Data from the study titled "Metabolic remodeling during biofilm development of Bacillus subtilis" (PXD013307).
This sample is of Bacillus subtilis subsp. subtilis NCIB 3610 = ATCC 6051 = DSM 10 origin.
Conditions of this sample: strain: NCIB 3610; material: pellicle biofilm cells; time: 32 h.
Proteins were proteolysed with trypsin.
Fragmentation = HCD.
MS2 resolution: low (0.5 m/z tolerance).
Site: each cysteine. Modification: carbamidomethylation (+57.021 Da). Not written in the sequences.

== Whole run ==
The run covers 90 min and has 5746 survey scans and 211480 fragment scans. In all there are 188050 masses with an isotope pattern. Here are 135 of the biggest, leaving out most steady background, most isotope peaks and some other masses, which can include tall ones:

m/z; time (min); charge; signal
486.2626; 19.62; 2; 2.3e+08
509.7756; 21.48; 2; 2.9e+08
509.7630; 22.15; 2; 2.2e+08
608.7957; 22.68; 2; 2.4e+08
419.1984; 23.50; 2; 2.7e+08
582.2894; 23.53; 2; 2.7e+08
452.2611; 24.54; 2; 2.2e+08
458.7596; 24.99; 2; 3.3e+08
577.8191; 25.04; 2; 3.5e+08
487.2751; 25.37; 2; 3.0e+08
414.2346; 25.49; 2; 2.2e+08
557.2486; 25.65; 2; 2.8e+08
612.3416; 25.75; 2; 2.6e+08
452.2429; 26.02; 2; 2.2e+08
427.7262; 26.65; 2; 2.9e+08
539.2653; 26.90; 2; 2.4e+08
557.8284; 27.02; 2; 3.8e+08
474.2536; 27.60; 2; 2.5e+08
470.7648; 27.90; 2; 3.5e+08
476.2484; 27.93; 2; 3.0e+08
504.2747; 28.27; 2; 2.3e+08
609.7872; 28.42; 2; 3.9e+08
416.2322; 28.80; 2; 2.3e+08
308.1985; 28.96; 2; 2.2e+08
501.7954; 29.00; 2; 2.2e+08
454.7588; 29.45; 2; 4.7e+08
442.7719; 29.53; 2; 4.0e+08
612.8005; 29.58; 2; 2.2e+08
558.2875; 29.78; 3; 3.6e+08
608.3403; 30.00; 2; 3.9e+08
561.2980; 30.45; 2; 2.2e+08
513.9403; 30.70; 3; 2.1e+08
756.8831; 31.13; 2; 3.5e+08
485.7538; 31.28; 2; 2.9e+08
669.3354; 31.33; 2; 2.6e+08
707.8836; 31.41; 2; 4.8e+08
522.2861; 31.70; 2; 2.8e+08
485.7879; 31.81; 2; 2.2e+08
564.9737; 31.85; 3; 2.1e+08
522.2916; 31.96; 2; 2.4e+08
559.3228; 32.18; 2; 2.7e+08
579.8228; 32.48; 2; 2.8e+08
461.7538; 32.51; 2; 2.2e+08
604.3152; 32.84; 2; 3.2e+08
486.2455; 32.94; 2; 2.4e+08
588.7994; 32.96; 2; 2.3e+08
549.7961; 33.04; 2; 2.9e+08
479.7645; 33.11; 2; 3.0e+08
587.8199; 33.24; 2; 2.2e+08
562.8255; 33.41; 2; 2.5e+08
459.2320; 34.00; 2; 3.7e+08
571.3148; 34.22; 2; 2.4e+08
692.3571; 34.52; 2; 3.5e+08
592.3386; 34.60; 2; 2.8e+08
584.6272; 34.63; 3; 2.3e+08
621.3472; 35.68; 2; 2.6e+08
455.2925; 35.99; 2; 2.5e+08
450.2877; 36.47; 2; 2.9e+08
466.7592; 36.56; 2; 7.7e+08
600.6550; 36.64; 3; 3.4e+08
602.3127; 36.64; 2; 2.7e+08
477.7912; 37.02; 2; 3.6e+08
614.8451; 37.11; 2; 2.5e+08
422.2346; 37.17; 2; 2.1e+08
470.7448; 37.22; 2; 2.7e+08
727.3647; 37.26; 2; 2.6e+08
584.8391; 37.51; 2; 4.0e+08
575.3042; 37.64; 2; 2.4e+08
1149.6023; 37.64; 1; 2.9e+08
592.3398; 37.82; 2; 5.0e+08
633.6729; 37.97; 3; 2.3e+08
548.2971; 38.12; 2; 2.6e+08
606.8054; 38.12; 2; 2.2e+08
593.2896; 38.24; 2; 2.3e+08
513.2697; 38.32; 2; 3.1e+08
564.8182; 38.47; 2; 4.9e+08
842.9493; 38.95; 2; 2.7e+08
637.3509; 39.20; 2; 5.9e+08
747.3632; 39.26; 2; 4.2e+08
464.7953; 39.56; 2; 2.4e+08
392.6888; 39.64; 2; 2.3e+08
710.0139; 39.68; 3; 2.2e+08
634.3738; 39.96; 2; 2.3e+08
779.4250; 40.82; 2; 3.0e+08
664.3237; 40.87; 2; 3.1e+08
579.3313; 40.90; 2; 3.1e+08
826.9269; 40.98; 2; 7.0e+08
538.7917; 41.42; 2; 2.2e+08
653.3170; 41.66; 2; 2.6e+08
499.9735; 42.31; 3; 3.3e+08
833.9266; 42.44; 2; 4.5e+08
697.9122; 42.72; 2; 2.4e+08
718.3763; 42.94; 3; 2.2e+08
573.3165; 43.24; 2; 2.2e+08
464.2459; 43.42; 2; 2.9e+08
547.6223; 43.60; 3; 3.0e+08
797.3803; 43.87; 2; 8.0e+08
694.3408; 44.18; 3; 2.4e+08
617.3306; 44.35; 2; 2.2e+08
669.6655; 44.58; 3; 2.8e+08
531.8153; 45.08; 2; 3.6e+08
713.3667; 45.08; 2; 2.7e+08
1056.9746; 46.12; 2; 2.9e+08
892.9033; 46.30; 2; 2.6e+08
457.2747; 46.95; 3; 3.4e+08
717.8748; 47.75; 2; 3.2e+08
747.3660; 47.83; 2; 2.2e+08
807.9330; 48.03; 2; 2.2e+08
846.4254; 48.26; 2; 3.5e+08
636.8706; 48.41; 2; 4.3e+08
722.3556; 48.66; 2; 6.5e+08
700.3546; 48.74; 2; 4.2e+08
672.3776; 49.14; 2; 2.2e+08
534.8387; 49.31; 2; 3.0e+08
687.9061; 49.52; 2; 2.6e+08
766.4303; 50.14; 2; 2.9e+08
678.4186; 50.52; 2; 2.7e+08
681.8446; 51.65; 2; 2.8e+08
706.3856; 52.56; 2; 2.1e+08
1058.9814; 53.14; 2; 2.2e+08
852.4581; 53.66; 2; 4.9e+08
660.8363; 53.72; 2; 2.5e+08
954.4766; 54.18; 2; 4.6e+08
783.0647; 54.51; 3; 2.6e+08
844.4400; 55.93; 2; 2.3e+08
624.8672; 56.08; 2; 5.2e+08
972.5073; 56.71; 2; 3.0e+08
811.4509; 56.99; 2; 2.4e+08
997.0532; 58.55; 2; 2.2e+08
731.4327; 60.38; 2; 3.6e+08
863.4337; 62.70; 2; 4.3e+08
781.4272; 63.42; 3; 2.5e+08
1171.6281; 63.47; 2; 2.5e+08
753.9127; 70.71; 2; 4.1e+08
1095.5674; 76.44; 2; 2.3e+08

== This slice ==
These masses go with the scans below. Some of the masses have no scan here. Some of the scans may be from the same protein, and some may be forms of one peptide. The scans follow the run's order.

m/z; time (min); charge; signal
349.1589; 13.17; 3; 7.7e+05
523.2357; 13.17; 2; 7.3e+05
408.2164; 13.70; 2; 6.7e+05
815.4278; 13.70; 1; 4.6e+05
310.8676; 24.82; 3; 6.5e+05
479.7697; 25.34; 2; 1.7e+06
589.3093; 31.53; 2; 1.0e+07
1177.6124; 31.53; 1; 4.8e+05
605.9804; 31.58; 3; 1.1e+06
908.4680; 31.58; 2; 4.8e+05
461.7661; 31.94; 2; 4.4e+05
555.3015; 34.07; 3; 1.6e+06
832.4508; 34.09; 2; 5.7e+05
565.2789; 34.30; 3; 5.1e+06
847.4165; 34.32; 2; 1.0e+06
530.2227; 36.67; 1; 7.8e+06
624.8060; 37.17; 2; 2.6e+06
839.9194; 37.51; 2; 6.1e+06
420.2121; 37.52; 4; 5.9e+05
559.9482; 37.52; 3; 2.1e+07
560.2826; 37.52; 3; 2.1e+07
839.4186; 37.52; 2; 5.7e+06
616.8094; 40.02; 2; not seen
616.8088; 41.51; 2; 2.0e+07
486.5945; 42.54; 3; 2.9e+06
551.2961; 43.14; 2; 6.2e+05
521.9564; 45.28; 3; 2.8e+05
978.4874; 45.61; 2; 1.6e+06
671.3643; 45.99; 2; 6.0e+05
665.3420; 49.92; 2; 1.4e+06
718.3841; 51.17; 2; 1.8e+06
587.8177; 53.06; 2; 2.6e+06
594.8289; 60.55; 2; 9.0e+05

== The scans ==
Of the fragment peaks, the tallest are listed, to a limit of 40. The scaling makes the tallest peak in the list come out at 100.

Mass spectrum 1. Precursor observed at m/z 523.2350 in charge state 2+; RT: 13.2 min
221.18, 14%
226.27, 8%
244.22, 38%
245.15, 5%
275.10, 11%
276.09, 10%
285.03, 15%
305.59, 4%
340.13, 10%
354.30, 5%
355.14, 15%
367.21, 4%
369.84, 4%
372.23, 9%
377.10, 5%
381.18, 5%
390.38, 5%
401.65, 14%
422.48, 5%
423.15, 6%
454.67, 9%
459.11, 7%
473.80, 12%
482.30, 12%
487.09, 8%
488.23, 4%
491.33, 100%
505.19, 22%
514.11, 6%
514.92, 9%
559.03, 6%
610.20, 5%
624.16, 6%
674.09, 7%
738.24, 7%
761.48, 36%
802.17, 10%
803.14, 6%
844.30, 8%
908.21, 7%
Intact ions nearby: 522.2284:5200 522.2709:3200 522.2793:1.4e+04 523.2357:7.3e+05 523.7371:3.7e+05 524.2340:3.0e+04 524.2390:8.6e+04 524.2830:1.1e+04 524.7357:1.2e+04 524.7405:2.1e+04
Putative IDs:
1. HM[Oxidation]HHDQPK: 0.99
Source protein: Sporulation-killing factor biosynthesis protein SkfC (skfC, O31425)
Peak labels: 244.22 y2 or y4^2+; 285.03 b2; 355.14 y3-17; 372.23 y3; 381.18 y6^2+; 401.65 b6^2+; 454.67 y7^2+; 487.09 y4; 514.11 precursor-18^2+; 559.03 b4; 624.16 y5; 674.09 b5; 761.48 y6; 802.17 b6; 803.14 b6 13C; 908.21 y7

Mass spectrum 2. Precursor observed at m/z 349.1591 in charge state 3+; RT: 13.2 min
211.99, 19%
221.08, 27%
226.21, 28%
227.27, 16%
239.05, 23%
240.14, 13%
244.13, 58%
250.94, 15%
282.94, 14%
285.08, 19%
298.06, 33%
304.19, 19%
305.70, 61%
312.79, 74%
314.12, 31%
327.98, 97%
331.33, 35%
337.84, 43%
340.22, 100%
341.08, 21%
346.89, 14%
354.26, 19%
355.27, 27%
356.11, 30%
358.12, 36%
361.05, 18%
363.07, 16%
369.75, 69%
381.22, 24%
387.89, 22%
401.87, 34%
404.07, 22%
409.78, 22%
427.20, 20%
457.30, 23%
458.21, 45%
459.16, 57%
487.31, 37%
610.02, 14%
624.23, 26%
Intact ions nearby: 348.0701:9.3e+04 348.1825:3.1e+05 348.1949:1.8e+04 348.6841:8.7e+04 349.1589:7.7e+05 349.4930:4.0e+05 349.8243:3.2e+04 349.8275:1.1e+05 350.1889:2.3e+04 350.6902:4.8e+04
The same neutral mass as scan 1, at another charge and at about the same time. Recurring here: that scan's b2, b6^2+, y4, y5 and y6^2+.
Putative IDs:
1. HM[Oxidation]HHDQPK: 0.99
Source protein: Sporulation-killing factor biosynthesis protein SkfC (skfC, O31425)
Peak labels: 226.21 y2-18; 244.13 y2; 285.08 b2; 312.79 y5^2+; 337.84 b5^2+; 354.26 y3-18; 381.22 y6^2+; 401.87 b6^2+; 404.07 b3-18; 487.31 y4; 624.23 y5

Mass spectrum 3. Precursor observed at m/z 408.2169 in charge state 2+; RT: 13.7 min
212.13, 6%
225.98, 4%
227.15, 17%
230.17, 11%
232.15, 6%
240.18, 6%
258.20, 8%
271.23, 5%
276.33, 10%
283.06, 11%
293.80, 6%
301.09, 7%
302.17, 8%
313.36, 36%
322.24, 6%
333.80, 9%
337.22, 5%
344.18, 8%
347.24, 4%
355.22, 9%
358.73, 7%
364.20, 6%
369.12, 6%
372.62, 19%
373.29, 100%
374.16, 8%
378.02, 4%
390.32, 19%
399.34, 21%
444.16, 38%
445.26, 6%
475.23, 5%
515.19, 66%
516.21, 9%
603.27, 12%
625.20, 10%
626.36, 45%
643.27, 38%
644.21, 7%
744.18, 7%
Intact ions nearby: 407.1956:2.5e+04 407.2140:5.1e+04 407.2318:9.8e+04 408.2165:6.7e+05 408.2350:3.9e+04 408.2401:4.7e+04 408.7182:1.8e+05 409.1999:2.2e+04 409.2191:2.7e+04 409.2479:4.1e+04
Putative IDs:
1. ATQAAPEK: 0.99
Source protein: General stress protein 13 (yugI, P80870)
Peak labels: 276.33 y2; 283.06 b3-18; 301.09 b3; 322.24 y6^2+; 344.18 a4; 355.22 y3-18 or b4-17; 372.62 y7^2+; 373.29 y3; 374.16 y3 13C; 399.34 precursor-18^2+; 444.16 y4; 445.26 y4 13C; 515.19 y5; 516.21 y5 13C; 625.20 y6-18; 643.27 y6; 644.21 y6 13C; 744.18 y7

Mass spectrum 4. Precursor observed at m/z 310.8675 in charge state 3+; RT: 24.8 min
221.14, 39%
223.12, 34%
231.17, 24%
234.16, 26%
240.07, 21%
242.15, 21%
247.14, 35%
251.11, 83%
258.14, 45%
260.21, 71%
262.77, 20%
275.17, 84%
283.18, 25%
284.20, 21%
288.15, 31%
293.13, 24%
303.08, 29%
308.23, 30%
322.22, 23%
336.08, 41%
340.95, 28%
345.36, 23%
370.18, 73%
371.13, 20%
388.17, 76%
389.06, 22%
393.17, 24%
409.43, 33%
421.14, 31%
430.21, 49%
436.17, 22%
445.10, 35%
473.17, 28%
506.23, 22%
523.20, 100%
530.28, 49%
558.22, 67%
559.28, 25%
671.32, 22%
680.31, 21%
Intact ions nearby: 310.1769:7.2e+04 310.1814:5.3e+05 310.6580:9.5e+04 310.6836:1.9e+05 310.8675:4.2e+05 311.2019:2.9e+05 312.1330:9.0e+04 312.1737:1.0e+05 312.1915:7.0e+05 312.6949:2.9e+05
Putative IDs:
1. LHHLGILK: 0.99
Source protein: Sporulation-killing factor biosynthesis protein SkfC (skfC, O31425)
Peak labels: 223.12 a2; 242.15 y2-18 or b4-18^2+; 251.11 b2 or b4^2+; 260.21 y2; 336.08 b6^2+; 340.95 y6^2+; 388.17 b3; 389.06 b3 13C; 393.17 b7^2+; 409.43 y7^2+; 430.21 y4; 558.22 b5; 559.28 b5 13C; 671.32 b6; 680.31 y6

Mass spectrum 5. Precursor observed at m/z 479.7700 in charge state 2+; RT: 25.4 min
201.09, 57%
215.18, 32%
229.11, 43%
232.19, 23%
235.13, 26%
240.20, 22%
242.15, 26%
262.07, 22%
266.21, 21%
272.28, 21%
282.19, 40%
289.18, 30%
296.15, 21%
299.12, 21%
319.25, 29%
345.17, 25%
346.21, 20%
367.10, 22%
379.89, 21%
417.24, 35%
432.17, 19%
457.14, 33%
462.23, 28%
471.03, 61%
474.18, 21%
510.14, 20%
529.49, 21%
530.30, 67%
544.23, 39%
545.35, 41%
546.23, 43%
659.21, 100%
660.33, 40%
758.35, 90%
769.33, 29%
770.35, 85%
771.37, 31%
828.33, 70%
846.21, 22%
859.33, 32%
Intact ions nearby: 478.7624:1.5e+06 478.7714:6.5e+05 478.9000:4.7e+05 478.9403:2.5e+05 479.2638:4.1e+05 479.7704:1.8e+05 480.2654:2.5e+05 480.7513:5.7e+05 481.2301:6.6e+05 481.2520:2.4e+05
Putative IDs:
1. VTVELQGGR: 0.99
Source protein: Sporulation-killing factor biosynthesis protein SkfC (skfC, O31425)
Peak labels: 201.09 b2; 232.19 y2; 282.19 b3-18; 289.18 y3; 379.89 y7^2+; 417.24 y4; 471.03 precursor-18^2+; 530.30 y5; 659.21 y6; 660.33 y6 13C; 758.35 y7; 859.33 y8

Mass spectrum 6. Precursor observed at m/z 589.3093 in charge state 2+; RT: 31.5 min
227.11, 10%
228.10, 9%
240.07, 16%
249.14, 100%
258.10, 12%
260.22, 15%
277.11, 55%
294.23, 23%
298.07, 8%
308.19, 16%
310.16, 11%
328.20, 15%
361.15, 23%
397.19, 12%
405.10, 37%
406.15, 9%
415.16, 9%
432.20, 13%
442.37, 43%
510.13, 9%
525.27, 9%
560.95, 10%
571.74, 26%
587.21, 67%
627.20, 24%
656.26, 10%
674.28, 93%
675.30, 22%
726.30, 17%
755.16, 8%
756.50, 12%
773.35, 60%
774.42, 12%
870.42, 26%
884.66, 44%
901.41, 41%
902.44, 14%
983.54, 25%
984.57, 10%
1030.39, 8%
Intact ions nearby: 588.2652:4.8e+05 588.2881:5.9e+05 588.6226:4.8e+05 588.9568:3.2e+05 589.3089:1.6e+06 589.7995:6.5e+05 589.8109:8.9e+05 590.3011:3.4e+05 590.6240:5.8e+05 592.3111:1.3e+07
Putative IDs:
1. FEQVSPETLK: 0.99
Source protein: Sporulation-killing factor biosynthesis protein SkfC (skfC, O31425)
Peak labels: 249.14 a2; 260.22 y2; 277.11 b2; 294.23 y5^2+; 361.15 y3; 405.10 b3; 406.15 b3 13C; 587.21 y5; 656.26 y6-18; 674.28 y6; 675.30 y6 13C; 773.35 y7; 774.42 y7 13C; 901.41 y8; 902.44 y8 13C; 1030.39 y9

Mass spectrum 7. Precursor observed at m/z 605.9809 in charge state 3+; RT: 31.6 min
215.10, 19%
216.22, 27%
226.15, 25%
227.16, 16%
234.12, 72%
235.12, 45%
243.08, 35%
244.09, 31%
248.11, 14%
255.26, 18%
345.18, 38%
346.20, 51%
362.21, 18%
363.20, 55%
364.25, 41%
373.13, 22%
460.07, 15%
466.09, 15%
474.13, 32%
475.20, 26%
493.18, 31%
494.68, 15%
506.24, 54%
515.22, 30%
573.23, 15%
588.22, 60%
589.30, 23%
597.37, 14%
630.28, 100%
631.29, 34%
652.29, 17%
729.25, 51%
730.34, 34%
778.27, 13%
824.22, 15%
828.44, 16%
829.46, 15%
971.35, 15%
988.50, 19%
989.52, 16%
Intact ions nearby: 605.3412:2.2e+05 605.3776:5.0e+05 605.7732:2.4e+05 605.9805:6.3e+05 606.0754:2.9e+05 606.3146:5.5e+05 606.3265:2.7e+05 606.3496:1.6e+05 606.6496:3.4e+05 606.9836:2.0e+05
Putative IDs:
1. FVHQNQSFVVGVNANR: 0.90
Source protein: Sporulation-killing factor biosynthesis protein SkfC (skfC, O31425)
Peak labels: 474.13 y4; 494.68 b8^2+; 573.23 y5; 630.28 y6; 631.29 y6 13C; 729.25 y7; 824.22 b7-17; 828.44 y8; 988.50 b8

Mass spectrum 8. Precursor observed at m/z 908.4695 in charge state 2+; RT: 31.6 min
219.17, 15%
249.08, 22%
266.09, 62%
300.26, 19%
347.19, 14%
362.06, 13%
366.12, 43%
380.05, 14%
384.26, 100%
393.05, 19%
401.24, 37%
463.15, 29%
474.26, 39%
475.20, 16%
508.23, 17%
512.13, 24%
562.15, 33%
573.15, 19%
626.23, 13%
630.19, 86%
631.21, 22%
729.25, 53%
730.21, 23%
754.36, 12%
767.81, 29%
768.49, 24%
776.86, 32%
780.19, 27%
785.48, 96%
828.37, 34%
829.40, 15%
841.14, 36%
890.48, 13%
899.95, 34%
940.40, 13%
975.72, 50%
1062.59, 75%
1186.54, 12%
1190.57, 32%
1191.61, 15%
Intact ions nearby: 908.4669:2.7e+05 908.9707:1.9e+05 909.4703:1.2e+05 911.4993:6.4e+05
Same neutral mass as scan 7, in a different charge state and at about the same time. Recurring here: that scan's y4, y5, y6, y7 and y8.
Putative IDs:
1. FVHQNQSFVVGVNANR: 0.99
Source protein: Sporulation-killing factor biosynthesis protein SkfC (skfC, O31425)
Peak labels: 219.17 a2; 366.12 b3-18; 384.26 b3; 474.26 y4; 475.20 y4 13C; 512.13 b4; 573.15 y5; 626.23 b5; 630.19 y6; 631.21 y6 13C; 729.25 y7; 730.21 y7 13C; 754.36 b6; 785.48 y14^2+; 828.37 y8; 829.40 y8 13C; 841.14 b7; 975.72 y9; 1062.59 y10; 1186.54 b10; 1190.57 y11; 1191.61 y11 13C

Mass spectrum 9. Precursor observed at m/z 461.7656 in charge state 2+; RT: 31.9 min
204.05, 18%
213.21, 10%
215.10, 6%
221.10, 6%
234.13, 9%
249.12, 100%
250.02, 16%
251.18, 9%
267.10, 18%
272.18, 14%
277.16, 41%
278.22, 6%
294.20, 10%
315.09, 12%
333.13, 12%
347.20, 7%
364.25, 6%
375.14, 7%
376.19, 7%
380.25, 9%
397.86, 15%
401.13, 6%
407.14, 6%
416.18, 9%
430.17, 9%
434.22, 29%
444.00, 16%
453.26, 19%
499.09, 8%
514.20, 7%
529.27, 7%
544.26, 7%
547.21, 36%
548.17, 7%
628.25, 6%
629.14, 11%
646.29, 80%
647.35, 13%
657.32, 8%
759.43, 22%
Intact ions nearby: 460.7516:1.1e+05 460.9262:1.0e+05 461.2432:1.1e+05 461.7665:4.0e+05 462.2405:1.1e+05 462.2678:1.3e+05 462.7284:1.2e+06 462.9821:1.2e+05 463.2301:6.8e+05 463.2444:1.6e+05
Putative IDs:
1. YLVLTEGK: 0.99
Source protein: Probable iron-sulfur-binding oxidoreductase FadF (fadF, P45866)
Peak labels: 204.05 y2; 249.12 a2; 277.16 b2; 315.09 y3-18; 333.13 y3; 376.19 b3; 380.25 y7^2+; 416.18 y4-18; 434.22 y4; 529.27 y5-18; 547.21 y5; 548.17 y5 13C; 628.25 y6-18; 646.29 y6; 647.35 y6 13C; 759.43 y7

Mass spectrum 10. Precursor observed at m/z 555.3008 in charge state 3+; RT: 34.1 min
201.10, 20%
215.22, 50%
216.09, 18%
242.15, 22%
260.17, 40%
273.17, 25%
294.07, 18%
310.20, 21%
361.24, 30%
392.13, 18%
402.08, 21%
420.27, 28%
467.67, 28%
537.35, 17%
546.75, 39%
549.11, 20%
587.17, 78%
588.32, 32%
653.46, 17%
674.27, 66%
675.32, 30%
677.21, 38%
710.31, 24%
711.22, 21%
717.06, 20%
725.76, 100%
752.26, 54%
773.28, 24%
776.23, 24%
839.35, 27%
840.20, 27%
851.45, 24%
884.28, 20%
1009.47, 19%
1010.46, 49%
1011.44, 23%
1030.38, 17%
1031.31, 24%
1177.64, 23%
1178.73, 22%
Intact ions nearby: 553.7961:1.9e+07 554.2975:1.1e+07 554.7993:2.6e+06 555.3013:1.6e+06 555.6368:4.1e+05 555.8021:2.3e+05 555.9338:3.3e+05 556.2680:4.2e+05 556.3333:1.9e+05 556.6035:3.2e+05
Against scan 6, the neutral mass is about 486.28 Da heavier. The peaks in common include that scan's y2, y3, y5, y5^2+, y6 and y9.
Putative IDs:
1. TLSGKFEQVSPETLK: 0.99
Source protein: Sporulation-killing factor biosynthesis protein SkfC (skfC, O31425)
Peak labels: 215.22 b2; 242.15 y2-18; 260.17 y2; 294.07 y5^2+; 361.24 y3; 587.17 y5; 588.32 y5 13C; 653.46 y11^2+; 674.27 y6; 675.32 y6 13C; 725.76 y13^2+; 1030.38 y9; 1177.64 y10

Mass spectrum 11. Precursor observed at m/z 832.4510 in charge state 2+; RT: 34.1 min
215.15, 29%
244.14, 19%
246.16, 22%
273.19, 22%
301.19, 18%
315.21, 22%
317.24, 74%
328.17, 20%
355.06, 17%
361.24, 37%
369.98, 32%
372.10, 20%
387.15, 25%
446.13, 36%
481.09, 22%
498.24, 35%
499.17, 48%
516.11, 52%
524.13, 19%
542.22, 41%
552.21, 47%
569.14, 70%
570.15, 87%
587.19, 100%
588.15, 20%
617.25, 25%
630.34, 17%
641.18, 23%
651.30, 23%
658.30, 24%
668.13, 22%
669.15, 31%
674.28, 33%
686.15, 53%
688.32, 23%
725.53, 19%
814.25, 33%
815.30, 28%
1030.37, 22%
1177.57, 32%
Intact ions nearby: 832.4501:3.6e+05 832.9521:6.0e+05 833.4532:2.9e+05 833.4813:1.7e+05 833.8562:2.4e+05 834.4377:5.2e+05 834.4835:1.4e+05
The same neutral mass as scan 10, in a different charge state and at about the same time. Recurring here: scan 10's b2, y3, y5, y6, y9, y10 and y13^2+.
Putative IDs:
1. TLSGKFEQVSPETLK: 0.99
Source protein: Sporulation-killing factor biosynthesis protein SkfC (skfC, O31425)
Peak labels: 215.15 b2; 361.24 y3; 387.15 y7^2+; 516.11 y9^2+; 587.19 y5; 588.15 y5 13C; 617.25 b6-17; 674.28 y6; 725.53 y13^2+; 1030.37 y9; 1177.57 y10

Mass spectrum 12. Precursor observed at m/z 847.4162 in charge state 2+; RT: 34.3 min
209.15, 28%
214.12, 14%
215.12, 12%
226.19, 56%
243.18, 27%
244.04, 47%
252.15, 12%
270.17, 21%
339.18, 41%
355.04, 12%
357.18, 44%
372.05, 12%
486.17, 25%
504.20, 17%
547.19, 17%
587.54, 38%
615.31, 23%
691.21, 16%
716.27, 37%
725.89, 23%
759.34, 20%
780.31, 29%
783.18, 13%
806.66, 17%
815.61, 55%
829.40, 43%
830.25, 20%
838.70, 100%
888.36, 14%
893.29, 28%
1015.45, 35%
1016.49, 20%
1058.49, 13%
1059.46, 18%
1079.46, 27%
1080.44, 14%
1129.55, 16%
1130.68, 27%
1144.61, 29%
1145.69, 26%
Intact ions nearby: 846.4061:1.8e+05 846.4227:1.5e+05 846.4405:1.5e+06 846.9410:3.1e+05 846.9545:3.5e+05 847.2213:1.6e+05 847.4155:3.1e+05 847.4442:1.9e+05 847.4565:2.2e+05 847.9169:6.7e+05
Putative IDs:
1. DKLEEWIEM[Oxidation]SNRK: 0.99
Source protein: General stress protein 13 (yugI, P80870)
Peak labels: 226.19 b2-18; 244.04 b2; 339.18 b3-18; 357.18 b3; 486.17 b4; 504.20 y4; 615.31 b5; 725.89 y11^2+; 780.31 y6; 838.70 precursor-18^2+; 893.29 y7; 1079.46 y8; 1080.44 y8 13C

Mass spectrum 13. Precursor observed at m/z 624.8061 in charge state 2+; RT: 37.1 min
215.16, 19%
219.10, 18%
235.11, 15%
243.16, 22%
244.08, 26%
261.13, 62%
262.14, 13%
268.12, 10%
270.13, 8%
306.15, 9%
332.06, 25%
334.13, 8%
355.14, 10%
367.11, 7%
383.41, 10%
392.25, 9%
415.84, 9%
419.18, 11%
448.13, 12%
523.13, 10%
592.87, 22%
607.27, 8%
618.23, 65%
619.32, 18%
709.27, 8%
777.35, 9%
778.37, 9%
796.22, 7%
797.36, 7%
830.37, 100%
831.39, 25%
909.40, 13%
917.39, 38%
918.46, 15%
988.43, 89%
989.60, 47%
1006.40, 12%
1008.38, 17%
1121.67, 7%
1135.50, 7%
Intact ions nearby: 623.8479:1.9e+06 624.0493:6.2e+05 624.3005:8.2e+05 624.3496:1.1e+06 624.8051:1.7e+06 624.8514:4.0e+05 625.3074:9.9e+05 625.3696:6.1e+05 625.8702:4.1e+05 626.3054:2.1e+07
Putative IDs:
1. LM[Oxidation]ASPDGLWSR: 0.99
Source protein: Sporulation-killing factor biosynthesis protein SkfC (skfC, O31425)
Peak labels: 243.16 b2-18; 244.08 y2-18 or b2-17; 261.13 b2; 262.14 y2; 332.06 b3; 367.11 y6^2+; 415.84 y7^2+; 419.18 b4; 448.13 y3; 618.23 y5; 619.32 y5 13C; 830.37 y7; 831.39 y7 13C; 917.39 y8; 918.46 y8 13C; 988.43 y9; 989.60 y9 13C; 1135.50 y10

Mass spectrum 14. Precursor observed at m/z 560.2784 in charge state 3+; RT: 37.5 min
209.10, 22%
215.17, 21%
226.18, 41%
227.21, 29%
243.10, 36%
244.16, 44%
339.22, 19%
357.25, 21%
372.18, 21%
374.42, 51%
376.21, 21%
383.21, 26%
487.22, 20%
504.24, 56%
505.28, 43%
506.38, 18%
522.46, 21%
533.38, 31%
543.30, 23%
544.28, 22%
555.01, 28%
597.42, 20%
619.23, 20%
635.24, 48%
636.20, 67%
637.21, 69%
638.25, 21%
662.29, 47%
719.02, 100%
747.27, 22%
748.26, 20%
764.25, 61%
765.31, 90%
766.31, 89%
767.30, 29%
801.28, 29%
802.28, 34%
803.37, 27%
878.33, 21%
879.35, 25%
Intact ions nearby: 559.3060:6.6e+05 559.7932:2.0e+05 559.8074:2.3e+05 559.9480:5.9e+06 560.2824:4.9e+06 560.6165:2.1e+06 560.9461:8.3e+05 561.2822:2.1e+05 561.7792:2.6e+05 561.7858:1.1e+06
Relative to scan 12, the neutral mass is about 15.00 Da lighter. Shared peaks include that scan's b2 and b3. Shifted by that mass: that scan's y6 to 765.31, y7 to 878.33.
Putative IDs:
1. DKLEEWIEMSN[Deamidated]RK: 0.90
Source protein: General stress protein 13 (yugI, P80870)
Peak labels: 244.16 b2; 339.22 b3-18; 357.25 b3; 383.21 y6^2+; 487.22 y4-18; 522.46 b8^2+; 597.42 y9^2+; 619.23 y5-17; 636.20 y5; 662.29 y10^2+; 765.31 y6; 801.28 b6; 878.33 y7

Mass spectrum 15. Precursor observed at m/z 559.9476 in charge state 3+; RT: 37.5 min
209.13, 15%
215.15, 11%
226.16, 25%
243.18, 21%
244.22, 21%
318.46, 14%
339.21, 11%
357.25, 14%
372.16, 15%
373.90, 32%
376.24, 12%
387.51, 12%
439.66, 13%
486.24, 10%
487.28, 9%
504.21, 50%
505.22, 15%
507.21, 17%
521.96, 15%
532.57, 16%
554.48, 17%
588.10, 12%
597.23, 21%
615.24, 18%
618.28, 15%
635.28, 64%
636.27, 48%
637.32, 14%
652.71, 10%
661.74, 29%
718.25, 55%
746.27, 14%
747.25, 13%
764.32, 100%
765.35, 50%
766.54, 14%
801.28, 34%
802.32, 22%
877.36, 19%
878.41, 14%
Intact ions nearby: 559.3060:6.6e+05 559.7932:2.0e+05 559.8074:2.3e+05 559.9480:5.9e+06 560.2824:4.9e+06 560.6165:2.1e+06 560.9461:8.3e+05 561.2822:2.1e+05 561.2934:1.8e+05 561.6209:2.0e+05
Compared with scan 12, the neutral mass is about 16.00 Da lighter. The peaks in common include that scan's b3, b4, b5 and y4. Moved by the same mass, divided by the ion's charge: scan 12's y6 to 764.32, y7 to 877.36, y11^2+ to 718.25.
Putative IDs:
1. DKLEEWIEMSNRK: 0.99
Source protein: General stress protein 13 (yugI, P80870)
Peak labels: 209.13 y3^2+; 226.16 b2-18; 339.21 b3-18; 357.25 b3; 439.66 y7^2+; 486.24 b4; 504.21 y4; 505.22 y4 13C; 597.23 b5-18 or y9^2+; 615.24 b5; 618.28 y5-17; 635.28 y5; 661.74 y10^2+; 718.25 y11^2+; 746.27 y6-18; 764.32 y6; 765.35 y6 13C; 801.28 b6; 802.32 b6 13C; 877.36 y7; 878.41 y7 13C

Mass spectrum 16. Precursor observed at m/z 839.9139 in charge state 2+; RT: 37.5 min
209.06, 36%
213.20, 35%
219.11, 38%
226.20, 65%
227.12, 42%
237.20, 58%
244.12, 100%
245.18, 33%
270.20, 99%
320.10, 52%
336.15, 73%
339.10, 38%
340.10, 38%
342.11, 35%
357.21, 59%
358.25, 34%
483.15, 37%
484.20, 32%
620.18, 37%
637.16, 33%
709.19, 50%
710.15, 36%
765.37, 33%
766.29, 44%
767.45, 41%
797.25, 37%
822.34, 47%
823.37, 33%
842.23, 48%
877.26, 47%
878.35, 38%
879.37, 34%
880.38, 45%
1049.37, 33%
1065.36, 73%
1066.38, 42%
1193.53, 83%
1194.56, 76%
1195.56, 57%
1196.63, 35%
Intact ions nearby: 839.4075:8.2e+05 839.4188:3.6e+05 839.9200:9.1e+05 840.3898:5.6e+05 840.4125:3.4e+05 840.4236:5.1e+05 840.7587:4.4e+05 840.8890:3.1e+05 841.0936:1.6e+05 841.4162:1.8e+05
Putative IDs: no reliable match

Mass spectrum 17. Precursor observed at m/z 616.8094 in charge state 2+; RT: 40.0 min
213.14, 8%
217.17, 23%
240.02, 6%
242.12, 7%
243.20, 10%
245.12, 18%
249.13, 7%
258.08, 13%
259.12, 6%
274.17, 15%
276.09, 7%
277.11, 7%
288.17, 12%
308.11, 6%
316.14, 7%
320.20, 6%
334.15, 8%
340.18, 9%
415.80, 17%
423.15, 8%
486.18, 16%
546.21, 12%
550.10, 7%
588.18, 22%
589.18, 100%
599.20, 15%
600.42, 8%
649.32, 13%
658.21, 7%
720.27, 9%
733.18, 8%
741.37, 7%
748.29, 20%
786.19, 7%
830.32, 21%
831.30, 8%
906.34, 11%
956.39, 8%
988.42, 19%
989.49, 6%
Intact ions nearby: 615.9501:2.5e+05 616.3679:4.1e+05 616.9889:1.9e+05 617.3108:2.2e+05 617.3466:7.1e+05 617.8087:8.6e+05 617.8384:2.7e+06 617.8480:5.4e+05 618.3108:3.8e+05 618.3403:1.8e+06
Against scan 13, the neutral mass is about 15.99 Da lighter. Recurring here: that scan's y7, y7^2+ and y9. Moved by the same mass: that scan's b2 to 245.12, b3 to 316.14.
Putative IDs:
1. LMASPDGLWSR: 0.90
Source protein: Sporulation-killing factor biosynthesis protein SkfC (skfC, O31425)
Peak labels: 217.17 a2; 245.12 b2; 288.17 a3; 316.14 b3; 415.80 y7^2+; 733.18 y6; 830.32 y7; 831.30 y7 13C; 988.42 y9; 989.49 y9 13C

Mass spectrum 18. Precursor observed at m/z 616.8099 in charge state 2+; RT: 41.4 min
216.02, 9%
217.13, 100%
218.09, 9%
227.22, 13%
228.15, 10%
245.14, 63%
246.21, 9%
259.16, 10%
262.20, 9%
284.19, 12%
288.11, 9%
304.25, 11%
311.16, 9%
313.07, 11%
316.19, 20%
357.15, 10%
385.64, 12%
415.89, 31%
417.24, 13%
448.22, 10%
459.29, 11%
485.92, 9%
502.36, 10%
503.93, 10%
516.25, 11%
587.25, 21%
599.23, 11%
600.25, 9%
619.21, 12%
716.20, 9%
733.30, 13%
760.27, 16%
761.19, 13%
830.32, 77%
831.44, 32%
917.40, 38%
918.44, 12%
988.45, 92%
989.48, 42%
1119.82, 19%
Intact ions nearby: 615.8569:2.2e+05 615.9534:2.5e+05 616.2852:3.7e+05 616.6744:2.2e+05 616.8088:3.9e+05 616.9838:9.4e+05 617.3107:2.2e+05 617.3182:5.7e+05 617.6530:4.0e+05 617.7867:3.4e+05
The same precursor as scan 17. Shared peaks include scan 17's b2, b3, y6, y7, y7^2+ and y9.
Putative IDs:
1. LMASPDGLWSR: 0.99
Source protein: Sporulation-killing factor biosynthesis protein SkfC (skfC, O31425)
Peak labels: 217.13 a2; 227.22 b2-18; 245.14 b2; 262.20 y2; 288.11 a3; 316.19 b3; 415.89 y7^2+; 448.22 y3; 459.29 y8^2+; 587.25 a6; 733.30 y6; 830.32 y7; 831.44 y7 13C; 917.40 y8; 918.44 y8 13C; 988.45 y9; 989.48 y9 13C

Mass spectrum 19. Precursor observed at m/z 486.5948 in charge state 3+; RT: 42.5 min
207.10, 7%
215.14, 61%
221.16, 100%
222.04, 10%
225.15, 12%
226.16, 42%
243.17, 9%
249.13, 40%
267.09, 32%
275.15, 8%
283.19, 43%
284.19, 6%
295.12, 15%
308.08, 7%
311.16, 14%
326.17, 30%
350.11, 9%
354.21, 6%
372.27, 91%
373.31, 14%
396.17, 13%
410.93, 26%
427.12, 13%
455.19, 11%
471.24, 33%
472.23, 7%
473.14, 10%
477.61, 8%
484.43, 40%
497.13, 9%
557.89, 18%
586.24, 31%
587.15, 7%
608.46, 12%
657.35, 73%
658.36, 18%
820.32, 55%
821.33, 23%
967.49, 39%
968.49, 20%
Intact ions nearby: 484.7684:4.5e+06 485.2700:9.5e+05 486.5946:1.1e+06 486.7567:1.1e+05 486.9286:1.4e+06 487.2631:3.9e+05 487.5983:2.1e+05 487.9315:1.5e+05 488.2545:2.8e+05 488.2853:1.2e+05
Putative IDs:
1. EITFFYADVPKK: 0.99
Source protein: Sporulation-killing factor biosynthesis protein SkfC (skfC, O31425)
Peak labels: 215.14 a2; 225.15 b2-18; 243.17 b2; 275.15 y2; 354.21 y3-18; 372.27 y3; 373.31 y3 13C; 410.93 y7^2+; 471.24 y4; 472.23 y4 13C; 473.14 b4-18; 484.43 y8^2+; 557.89 y9^2+; 586.24 y5; 587.15 y5 13C; 608.46 y10^2+; 657.35 y6; 658.36 y6 13C; 820.32 y7; 821.33 y7 13C; 967.49 y8; 968.49 y8 13C

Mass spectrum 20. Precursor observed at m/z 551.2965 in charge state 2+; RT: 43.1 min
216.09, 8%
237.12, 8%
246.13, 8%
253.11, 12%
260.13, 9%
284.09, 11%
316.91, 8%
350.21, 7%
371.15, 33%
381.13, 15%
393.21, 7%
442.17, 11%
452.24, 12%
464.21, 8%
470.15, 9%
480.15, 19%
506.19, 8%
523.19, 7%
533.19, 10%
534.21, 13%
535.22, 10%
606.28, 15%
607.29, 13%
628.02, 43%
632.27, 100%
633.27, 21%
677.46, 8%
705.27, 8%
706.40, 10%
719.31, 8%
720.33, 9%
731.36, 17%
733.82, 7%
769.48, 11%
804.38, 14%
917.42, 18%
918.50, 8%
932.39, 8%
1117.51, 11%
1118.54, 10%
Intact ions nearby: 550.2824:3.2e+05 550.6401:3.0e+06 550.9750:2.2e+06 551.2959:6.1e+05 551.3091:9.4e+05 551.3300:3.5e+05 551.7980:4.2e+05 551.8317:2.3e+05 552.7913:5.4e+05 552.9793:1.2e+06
Putative IDs:
1. SPWVPAAAFR: 0.99
Source protein: Probable iron-sulfur-binding oxidoreductase FadF (fadF, P45866)
Peak labels: 316.91 y6^2+; 371.15 b3; 393.21 y3; 442.17 a4; 452.24 b4-18; 464.21 y4; 470.15 b4; 535.22 y5; 632.27 y6; 633.27 y6 13C; 731.36 y7; 917.42 y8; 918.50 y8 13C

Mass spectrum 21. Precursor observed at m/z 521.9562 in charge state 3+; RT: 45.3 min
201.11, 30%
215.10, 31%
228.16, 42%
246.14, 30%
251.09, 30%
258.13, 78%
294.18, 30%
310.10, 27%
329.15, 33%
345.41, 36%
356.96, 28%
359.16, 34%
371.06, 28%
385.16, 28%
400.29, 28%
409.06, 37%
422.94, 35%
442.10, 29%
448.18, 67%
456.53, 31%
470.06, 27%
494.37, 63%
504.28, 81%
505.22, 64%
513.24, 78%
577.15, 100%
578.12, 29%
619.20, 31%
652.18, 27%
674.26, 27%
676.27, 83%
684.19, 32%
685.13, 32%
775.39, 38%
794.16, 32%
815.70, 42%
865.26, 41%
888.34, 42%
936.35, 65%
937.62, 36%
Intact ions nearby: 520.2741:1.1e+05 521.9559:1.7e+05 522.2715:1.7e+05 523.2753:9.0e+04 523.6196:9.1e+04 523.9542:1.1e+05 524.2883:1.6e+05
Putative IDs:
1. KVLYDVGLVESWR: 0.99
Source protein: Sporulation-killing factor biosynthesis protein SkfC (skfC, O31425)
Peak labels: 228.16 b2; 310.10 b5^2+; 448.18 y3; 494.37 b9^2+; 504.28 b4; 577.15 y4; 578.12 y4 13C; 619.20 b5; 676.27 y5; 775.39 b7

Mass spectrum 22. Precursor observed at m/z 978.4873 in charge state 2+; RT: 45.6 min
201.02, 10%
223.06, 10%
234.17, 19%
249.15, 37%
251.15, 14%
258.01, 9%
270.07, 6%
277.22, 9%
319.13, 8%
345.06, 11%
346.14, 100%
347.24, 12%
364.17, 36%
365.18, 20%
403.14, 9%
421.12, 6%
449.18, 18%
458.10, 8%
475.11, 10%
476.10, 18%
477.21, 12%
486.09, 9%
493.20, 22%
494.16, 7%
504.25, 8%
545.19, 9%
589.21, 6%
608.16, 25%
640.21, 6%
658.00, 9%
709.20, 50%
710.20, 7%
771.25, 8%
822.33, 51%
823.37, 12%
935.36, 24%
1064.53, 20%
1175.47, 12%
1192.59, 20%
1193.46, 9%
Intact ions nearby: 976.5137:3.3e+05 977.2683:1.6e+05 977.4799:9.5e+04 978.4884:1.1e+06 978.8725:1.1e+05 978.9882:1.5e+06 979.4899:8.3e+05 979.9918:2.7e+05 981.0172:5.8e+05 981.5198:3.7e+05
Putative IDs:
1. ISYIGTEQEILTDQMSK: 0.99
Source protein: Sporulation-killing factor biosynthesis protein SkfC (skfC, O31425)
Peak labels: 201.02 b2; 234.17 y2; 346.14 b3-18; 364.17 b3; 365.18 y3; 449.18 a4; 475.11 y4-18; 476.10 y4-17; 477.21 b4; 493.20 y4; 494.16 y4 13C; 608.16 y5; 709.20 y6; 710.20 y6 13C; 822.33 y7; 823.37 y7 13C; 935.36 y8; 1064.53 y9; 1175.47 y10-17; 1192.59 y10; 1193.46 y10 13C

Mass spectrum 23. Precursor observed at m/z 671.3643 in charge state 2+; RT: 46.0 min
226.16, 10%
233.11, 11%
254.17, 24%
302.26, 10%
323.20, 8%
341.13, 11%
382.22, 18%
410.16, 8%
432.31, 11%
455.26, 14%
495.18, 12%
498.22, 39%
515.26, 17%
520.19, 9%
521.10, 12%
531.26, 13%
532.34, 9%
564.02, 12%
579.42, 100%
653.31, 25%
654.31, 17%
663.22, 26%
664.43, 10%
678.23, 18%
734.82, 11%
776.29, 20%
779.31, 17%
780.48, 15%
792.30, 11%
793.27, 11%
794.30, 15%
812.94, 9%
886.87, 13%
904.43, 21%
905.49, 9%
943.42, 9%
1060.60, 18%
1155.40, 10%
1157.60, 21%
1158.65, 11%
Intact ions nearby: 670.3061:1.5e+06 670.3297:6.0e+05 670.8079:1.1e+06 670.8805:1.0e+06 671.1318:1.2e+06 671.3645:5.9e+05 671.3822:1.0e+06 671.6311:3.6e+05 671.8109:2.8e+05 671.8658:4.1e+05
Putative IDs:
1. AIPGVQLVEMER: 0.99
Source protein: Probable iron-sulfur-binding oxidoreductase FadF (fadF, P45866)
Peak labels: 254.17 a3; 410.16 a5; 564.02 y4; 579.42 y10^2+; 663.22 y5; 776.29 y6; 904.43 y7; 905.49 y7 13C; 1060.60 y9; 1157.60 y10; 1158.65 y10 13C

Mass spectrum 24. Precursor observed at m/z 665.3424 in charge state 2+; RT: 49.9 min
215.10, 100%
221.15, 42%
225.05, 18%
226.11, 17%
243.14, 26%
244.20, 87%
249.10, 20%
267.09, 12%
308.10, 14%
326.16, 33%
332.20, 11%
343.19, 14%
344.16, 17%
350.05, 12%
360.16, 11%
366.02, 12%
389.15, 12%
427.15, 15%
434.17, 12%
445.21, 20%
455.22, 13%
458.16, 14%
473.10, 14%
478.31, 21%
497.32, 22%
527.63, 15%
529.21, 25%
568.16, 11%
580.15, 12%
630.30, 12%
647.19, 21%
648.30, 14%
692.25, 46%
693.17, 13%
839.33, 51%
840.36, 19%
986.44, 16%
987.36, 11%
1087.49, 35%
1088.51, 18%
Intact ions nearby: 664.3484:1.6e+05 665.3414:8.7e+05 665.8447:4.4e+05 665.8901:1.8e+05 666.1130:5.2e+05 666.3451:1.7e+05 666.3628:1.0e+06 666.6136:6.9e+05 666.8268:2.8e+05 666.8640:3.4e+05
Relative to scan 19, this peptide measures about 128.09 Da lighter. Shared peaks include scan 19's b2. Shifted by that mass: that scan's y3 to 244.20 (y2 here), y4 to 343.19 (y3 here), y5 to 458.16 (y4 here), y6 to 529.21 (y5 here), y7 to 692.25 (y6 here).
Putative IDs:
1. EITFFYADVPK: 0.99
Source protein: Sporulation-killing factor biosynthesis protein SkfC (skfC, O31425)
Peak labels: 215.10 a2; 225.05 b2-18; 243.14 b2; 244.20 y2; 326.16 b3-18; 343.19 y3; 344.16 b3; 458.16 y4; 473.10 b4-18; 529.21 y5; 692.25 y6; 693.17 y6 13C; 839.33 y7; 840.36 y7 13C; 986.44 y8; 1087.49 y9; 1088.51 y9 13C

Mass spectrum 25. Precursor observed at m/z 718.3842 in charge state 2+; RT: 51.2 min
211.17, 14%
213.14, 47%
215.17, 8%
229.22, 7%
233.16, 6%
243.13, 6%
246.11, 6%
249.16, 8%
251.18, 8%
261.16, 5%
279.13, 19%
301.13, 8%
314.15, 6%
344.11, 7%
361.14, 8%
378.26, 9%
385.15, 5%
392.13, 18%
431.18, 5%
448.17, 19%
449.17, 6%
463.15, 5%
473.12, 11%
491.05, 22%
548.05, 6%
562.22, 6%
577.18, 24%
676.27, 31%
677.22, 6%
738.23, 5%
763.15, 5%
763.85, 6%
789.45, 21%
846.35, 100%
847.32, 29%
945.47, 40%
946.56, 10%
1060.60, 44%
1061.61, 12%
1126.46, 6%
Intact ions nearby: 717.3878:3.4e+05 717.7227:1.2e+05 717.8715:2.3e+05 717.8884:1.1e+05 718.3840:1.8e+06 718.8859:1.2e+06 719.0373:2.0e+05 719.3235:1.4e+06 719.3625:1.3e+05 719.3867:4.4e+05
Compared with scan 21, this peptide measures about 128.09 Da lighter. Shared peaks include that scan's y3, y4 and y5. Shifted by that mass: that scan's b5 to 491.05 (b4 here).
Putative IDs:
1. VLYDVGLVESWR: 0.99
Source protein: Sporulation-killing factor biosynthesis protein SkfC (skfC, O31425)
Peak labels: 213.14 b2; 344.11 y2-17; 361.14 y2; 431.18 y3-17; 448.17 y3; 449.17 y3 13C; 463.15 a4; 473.12 b4-18 or y8^2+; 491.05 b4; 562.22 a5; 577.18 y4; 676.27 y5; 677.22 y5 13C; 789.45 y6; 846.35 y7; 847.32 y7 13C; 945.47 y8; 946.56 y8 13C; 1060.60 y9; 1061.61 y9 13C

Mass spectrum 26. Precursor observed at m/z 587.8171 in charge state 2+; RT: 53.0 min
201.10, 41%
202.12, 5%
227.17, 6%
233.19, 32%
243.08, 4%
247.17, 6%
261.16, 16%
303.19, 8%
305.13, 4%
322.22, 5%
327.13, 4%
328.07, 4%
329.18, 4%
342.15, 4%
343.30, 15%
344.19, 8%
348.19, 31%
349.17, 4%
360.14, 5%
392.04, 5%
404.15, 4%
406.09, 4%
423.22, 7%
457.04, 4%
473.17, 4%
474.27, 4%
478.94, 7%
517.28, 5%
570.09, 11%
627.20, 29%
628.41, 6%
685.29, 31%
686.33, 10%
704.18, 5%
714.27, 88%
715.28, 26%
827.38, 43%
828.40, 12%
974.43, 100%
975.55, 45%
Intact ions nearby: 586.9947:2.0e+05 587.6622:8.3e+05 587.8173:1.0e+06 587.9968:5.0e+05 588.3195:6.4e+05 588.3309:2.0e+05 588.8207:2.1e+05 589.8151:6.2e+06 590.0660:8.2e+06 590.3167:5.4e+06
Putative IDs:
1. TVFLSGFTFR: 0.99
Source protein: Sporulation-killing factor biosynthesis protein SkfC (skfC, O31425)
Peak labels: 201.10 b2; 322.22 y2; 348.19 b3; 406.09 y3-17; 423.22 y3; 570.09 y4; 627.20 y5; 714.27 y6; 715.28 y6 13C; 827.38 y7; 828.40 y7 13C; 974.43 y8; 975.55 y8 13C

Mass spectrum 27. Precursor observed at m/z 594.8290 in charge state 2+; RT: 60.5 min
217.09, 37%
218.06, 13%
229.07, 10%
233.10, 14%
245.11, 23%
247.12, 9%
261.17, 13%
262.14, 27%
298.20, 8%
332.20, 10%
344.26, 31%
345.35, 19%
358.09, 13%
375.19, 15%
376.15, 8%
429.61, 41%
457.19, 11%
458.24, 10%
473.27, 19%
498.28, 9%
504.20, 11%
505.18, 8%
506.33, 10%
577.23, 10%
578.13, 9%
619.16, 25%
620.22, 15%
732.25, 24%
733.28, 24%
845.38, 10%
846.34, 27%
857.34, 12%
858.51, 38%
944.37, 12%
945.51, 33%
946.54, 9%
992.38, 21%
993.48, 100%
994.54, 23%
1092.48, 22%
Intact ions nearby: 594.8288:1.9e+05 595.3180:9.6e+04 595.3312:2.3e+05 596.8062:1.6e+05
Putative IDs:
1. MLSPMDLILR: 0.50
2. ELDVNIKTEK: 0.10
3. something else: 0.40
More than one sequence is compatible with the scan.
Source protein: Probable iron-sulfur-binding oxidoreductase FadF (fadF, P45866), if the peptide is right
Peak labels (top candidate): 217.09 a2; 245.11 b2; 332.20 b3; 429.61 y7^2+; 857.34 y7; 944.37 y8

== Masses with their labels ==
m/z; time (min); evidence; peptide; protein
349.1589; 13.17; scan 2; HM[Oxidation]HHDQPK; skfC
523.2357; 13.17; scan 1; HM[Oxidation]HHDQPK; skfC
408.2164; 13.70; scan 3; ATQAAPEK; yugI
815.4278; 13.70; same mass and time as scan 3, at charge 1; ATQAAPEK; yugI
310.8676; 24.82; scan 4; LHHLGILK; skfC
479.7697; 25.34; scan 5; VTVELQGGR; skfC
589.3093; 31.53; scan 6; FEQVSPETLK; skfC
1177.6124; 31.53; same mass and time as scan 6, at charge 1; FEQVSPETLK; skfC
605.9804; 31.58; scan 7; FVHQNQSFVVGVNANR; skfC
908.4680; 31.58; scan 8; FVHQNQSFVVGVNANR; skfC
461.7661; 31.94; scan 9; YLVLTEGK; fadF
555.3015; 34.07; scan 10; TLSGKFEQVSPETLK; skfC
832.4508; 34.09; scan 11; TLSGKFEQVSPETLK; skfC
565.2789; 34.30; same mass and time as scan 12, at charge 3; DKLEEWIEM[Oxidation]SNRK; yugI
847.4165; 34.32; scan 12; DKLEEWIEM[Oxidation]SNRK; yugI
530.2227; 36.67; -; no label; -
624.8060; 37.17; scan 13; LM[Oxidation]ASPDGLWSR; skfC
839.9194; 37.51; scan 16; no label; -
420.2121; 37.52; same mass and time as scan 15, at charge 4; DKLEEWIEMSNRK; yugI
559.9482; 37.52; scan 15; DKLEEWIEMSNRK; yugI
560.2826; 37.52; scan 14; DKLEEWIEMSN[Deamidated]RK; yugI
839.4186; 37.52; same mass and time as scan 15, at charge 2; DKLEEWIEMSNRK; yugI
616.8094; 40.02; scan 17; LMASPDGLWSR; skfC
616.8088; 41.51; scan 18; LMASPDGLWSR; skfC
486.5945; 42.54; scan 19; EITFFYADVPKK; skfC
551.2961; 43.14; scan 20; SPWVPAAAFR; fadF
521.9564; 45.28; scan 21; KVLYDVGLVESWR; skfC
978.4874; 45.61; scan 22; ISYIGTEQEILTDQMSK; skfC
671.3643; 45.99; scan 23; AIPGVQLVEMER; fadF
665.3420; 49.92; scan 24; EITFFYADVPK; skfC
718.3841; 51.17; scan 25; VLYDVGLVESWR; skfC
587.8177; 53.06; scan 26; TVFLSGFTFR; skfC
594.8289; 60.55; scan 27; MLSPMDLILR (uncertain); fadF, if the peptide is right

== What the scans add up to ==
- Scans 1, 2, 4, 5, 6, 7, 8, 10, 11, 13, 17, 18, 19, 21, 22, 24, 25 and 26: 13 peptides of Sporulation-killing factor biosynthesis protein SkfC (skfC, O31425). These scans cover residues 73-80, 84-96, 99-141, 144-154, 186-211, 371-380 and 485-492 of its 496 residues.
- Scans 3, 12, 14 and 15: 2 peptides of General stress protein 13 (yugI, P80870). These scans cover residues 78-85 and 113-125 of its 130 residues.
- Scans 9, 20 and 23: 3 peptides of Probable iron-sulfur-binding oxidoreductase FadF (fadF, P45866). These scans cover residues 320-329, 397-404 and 605-616 of its 705 residues. Scan 27 may belong here too.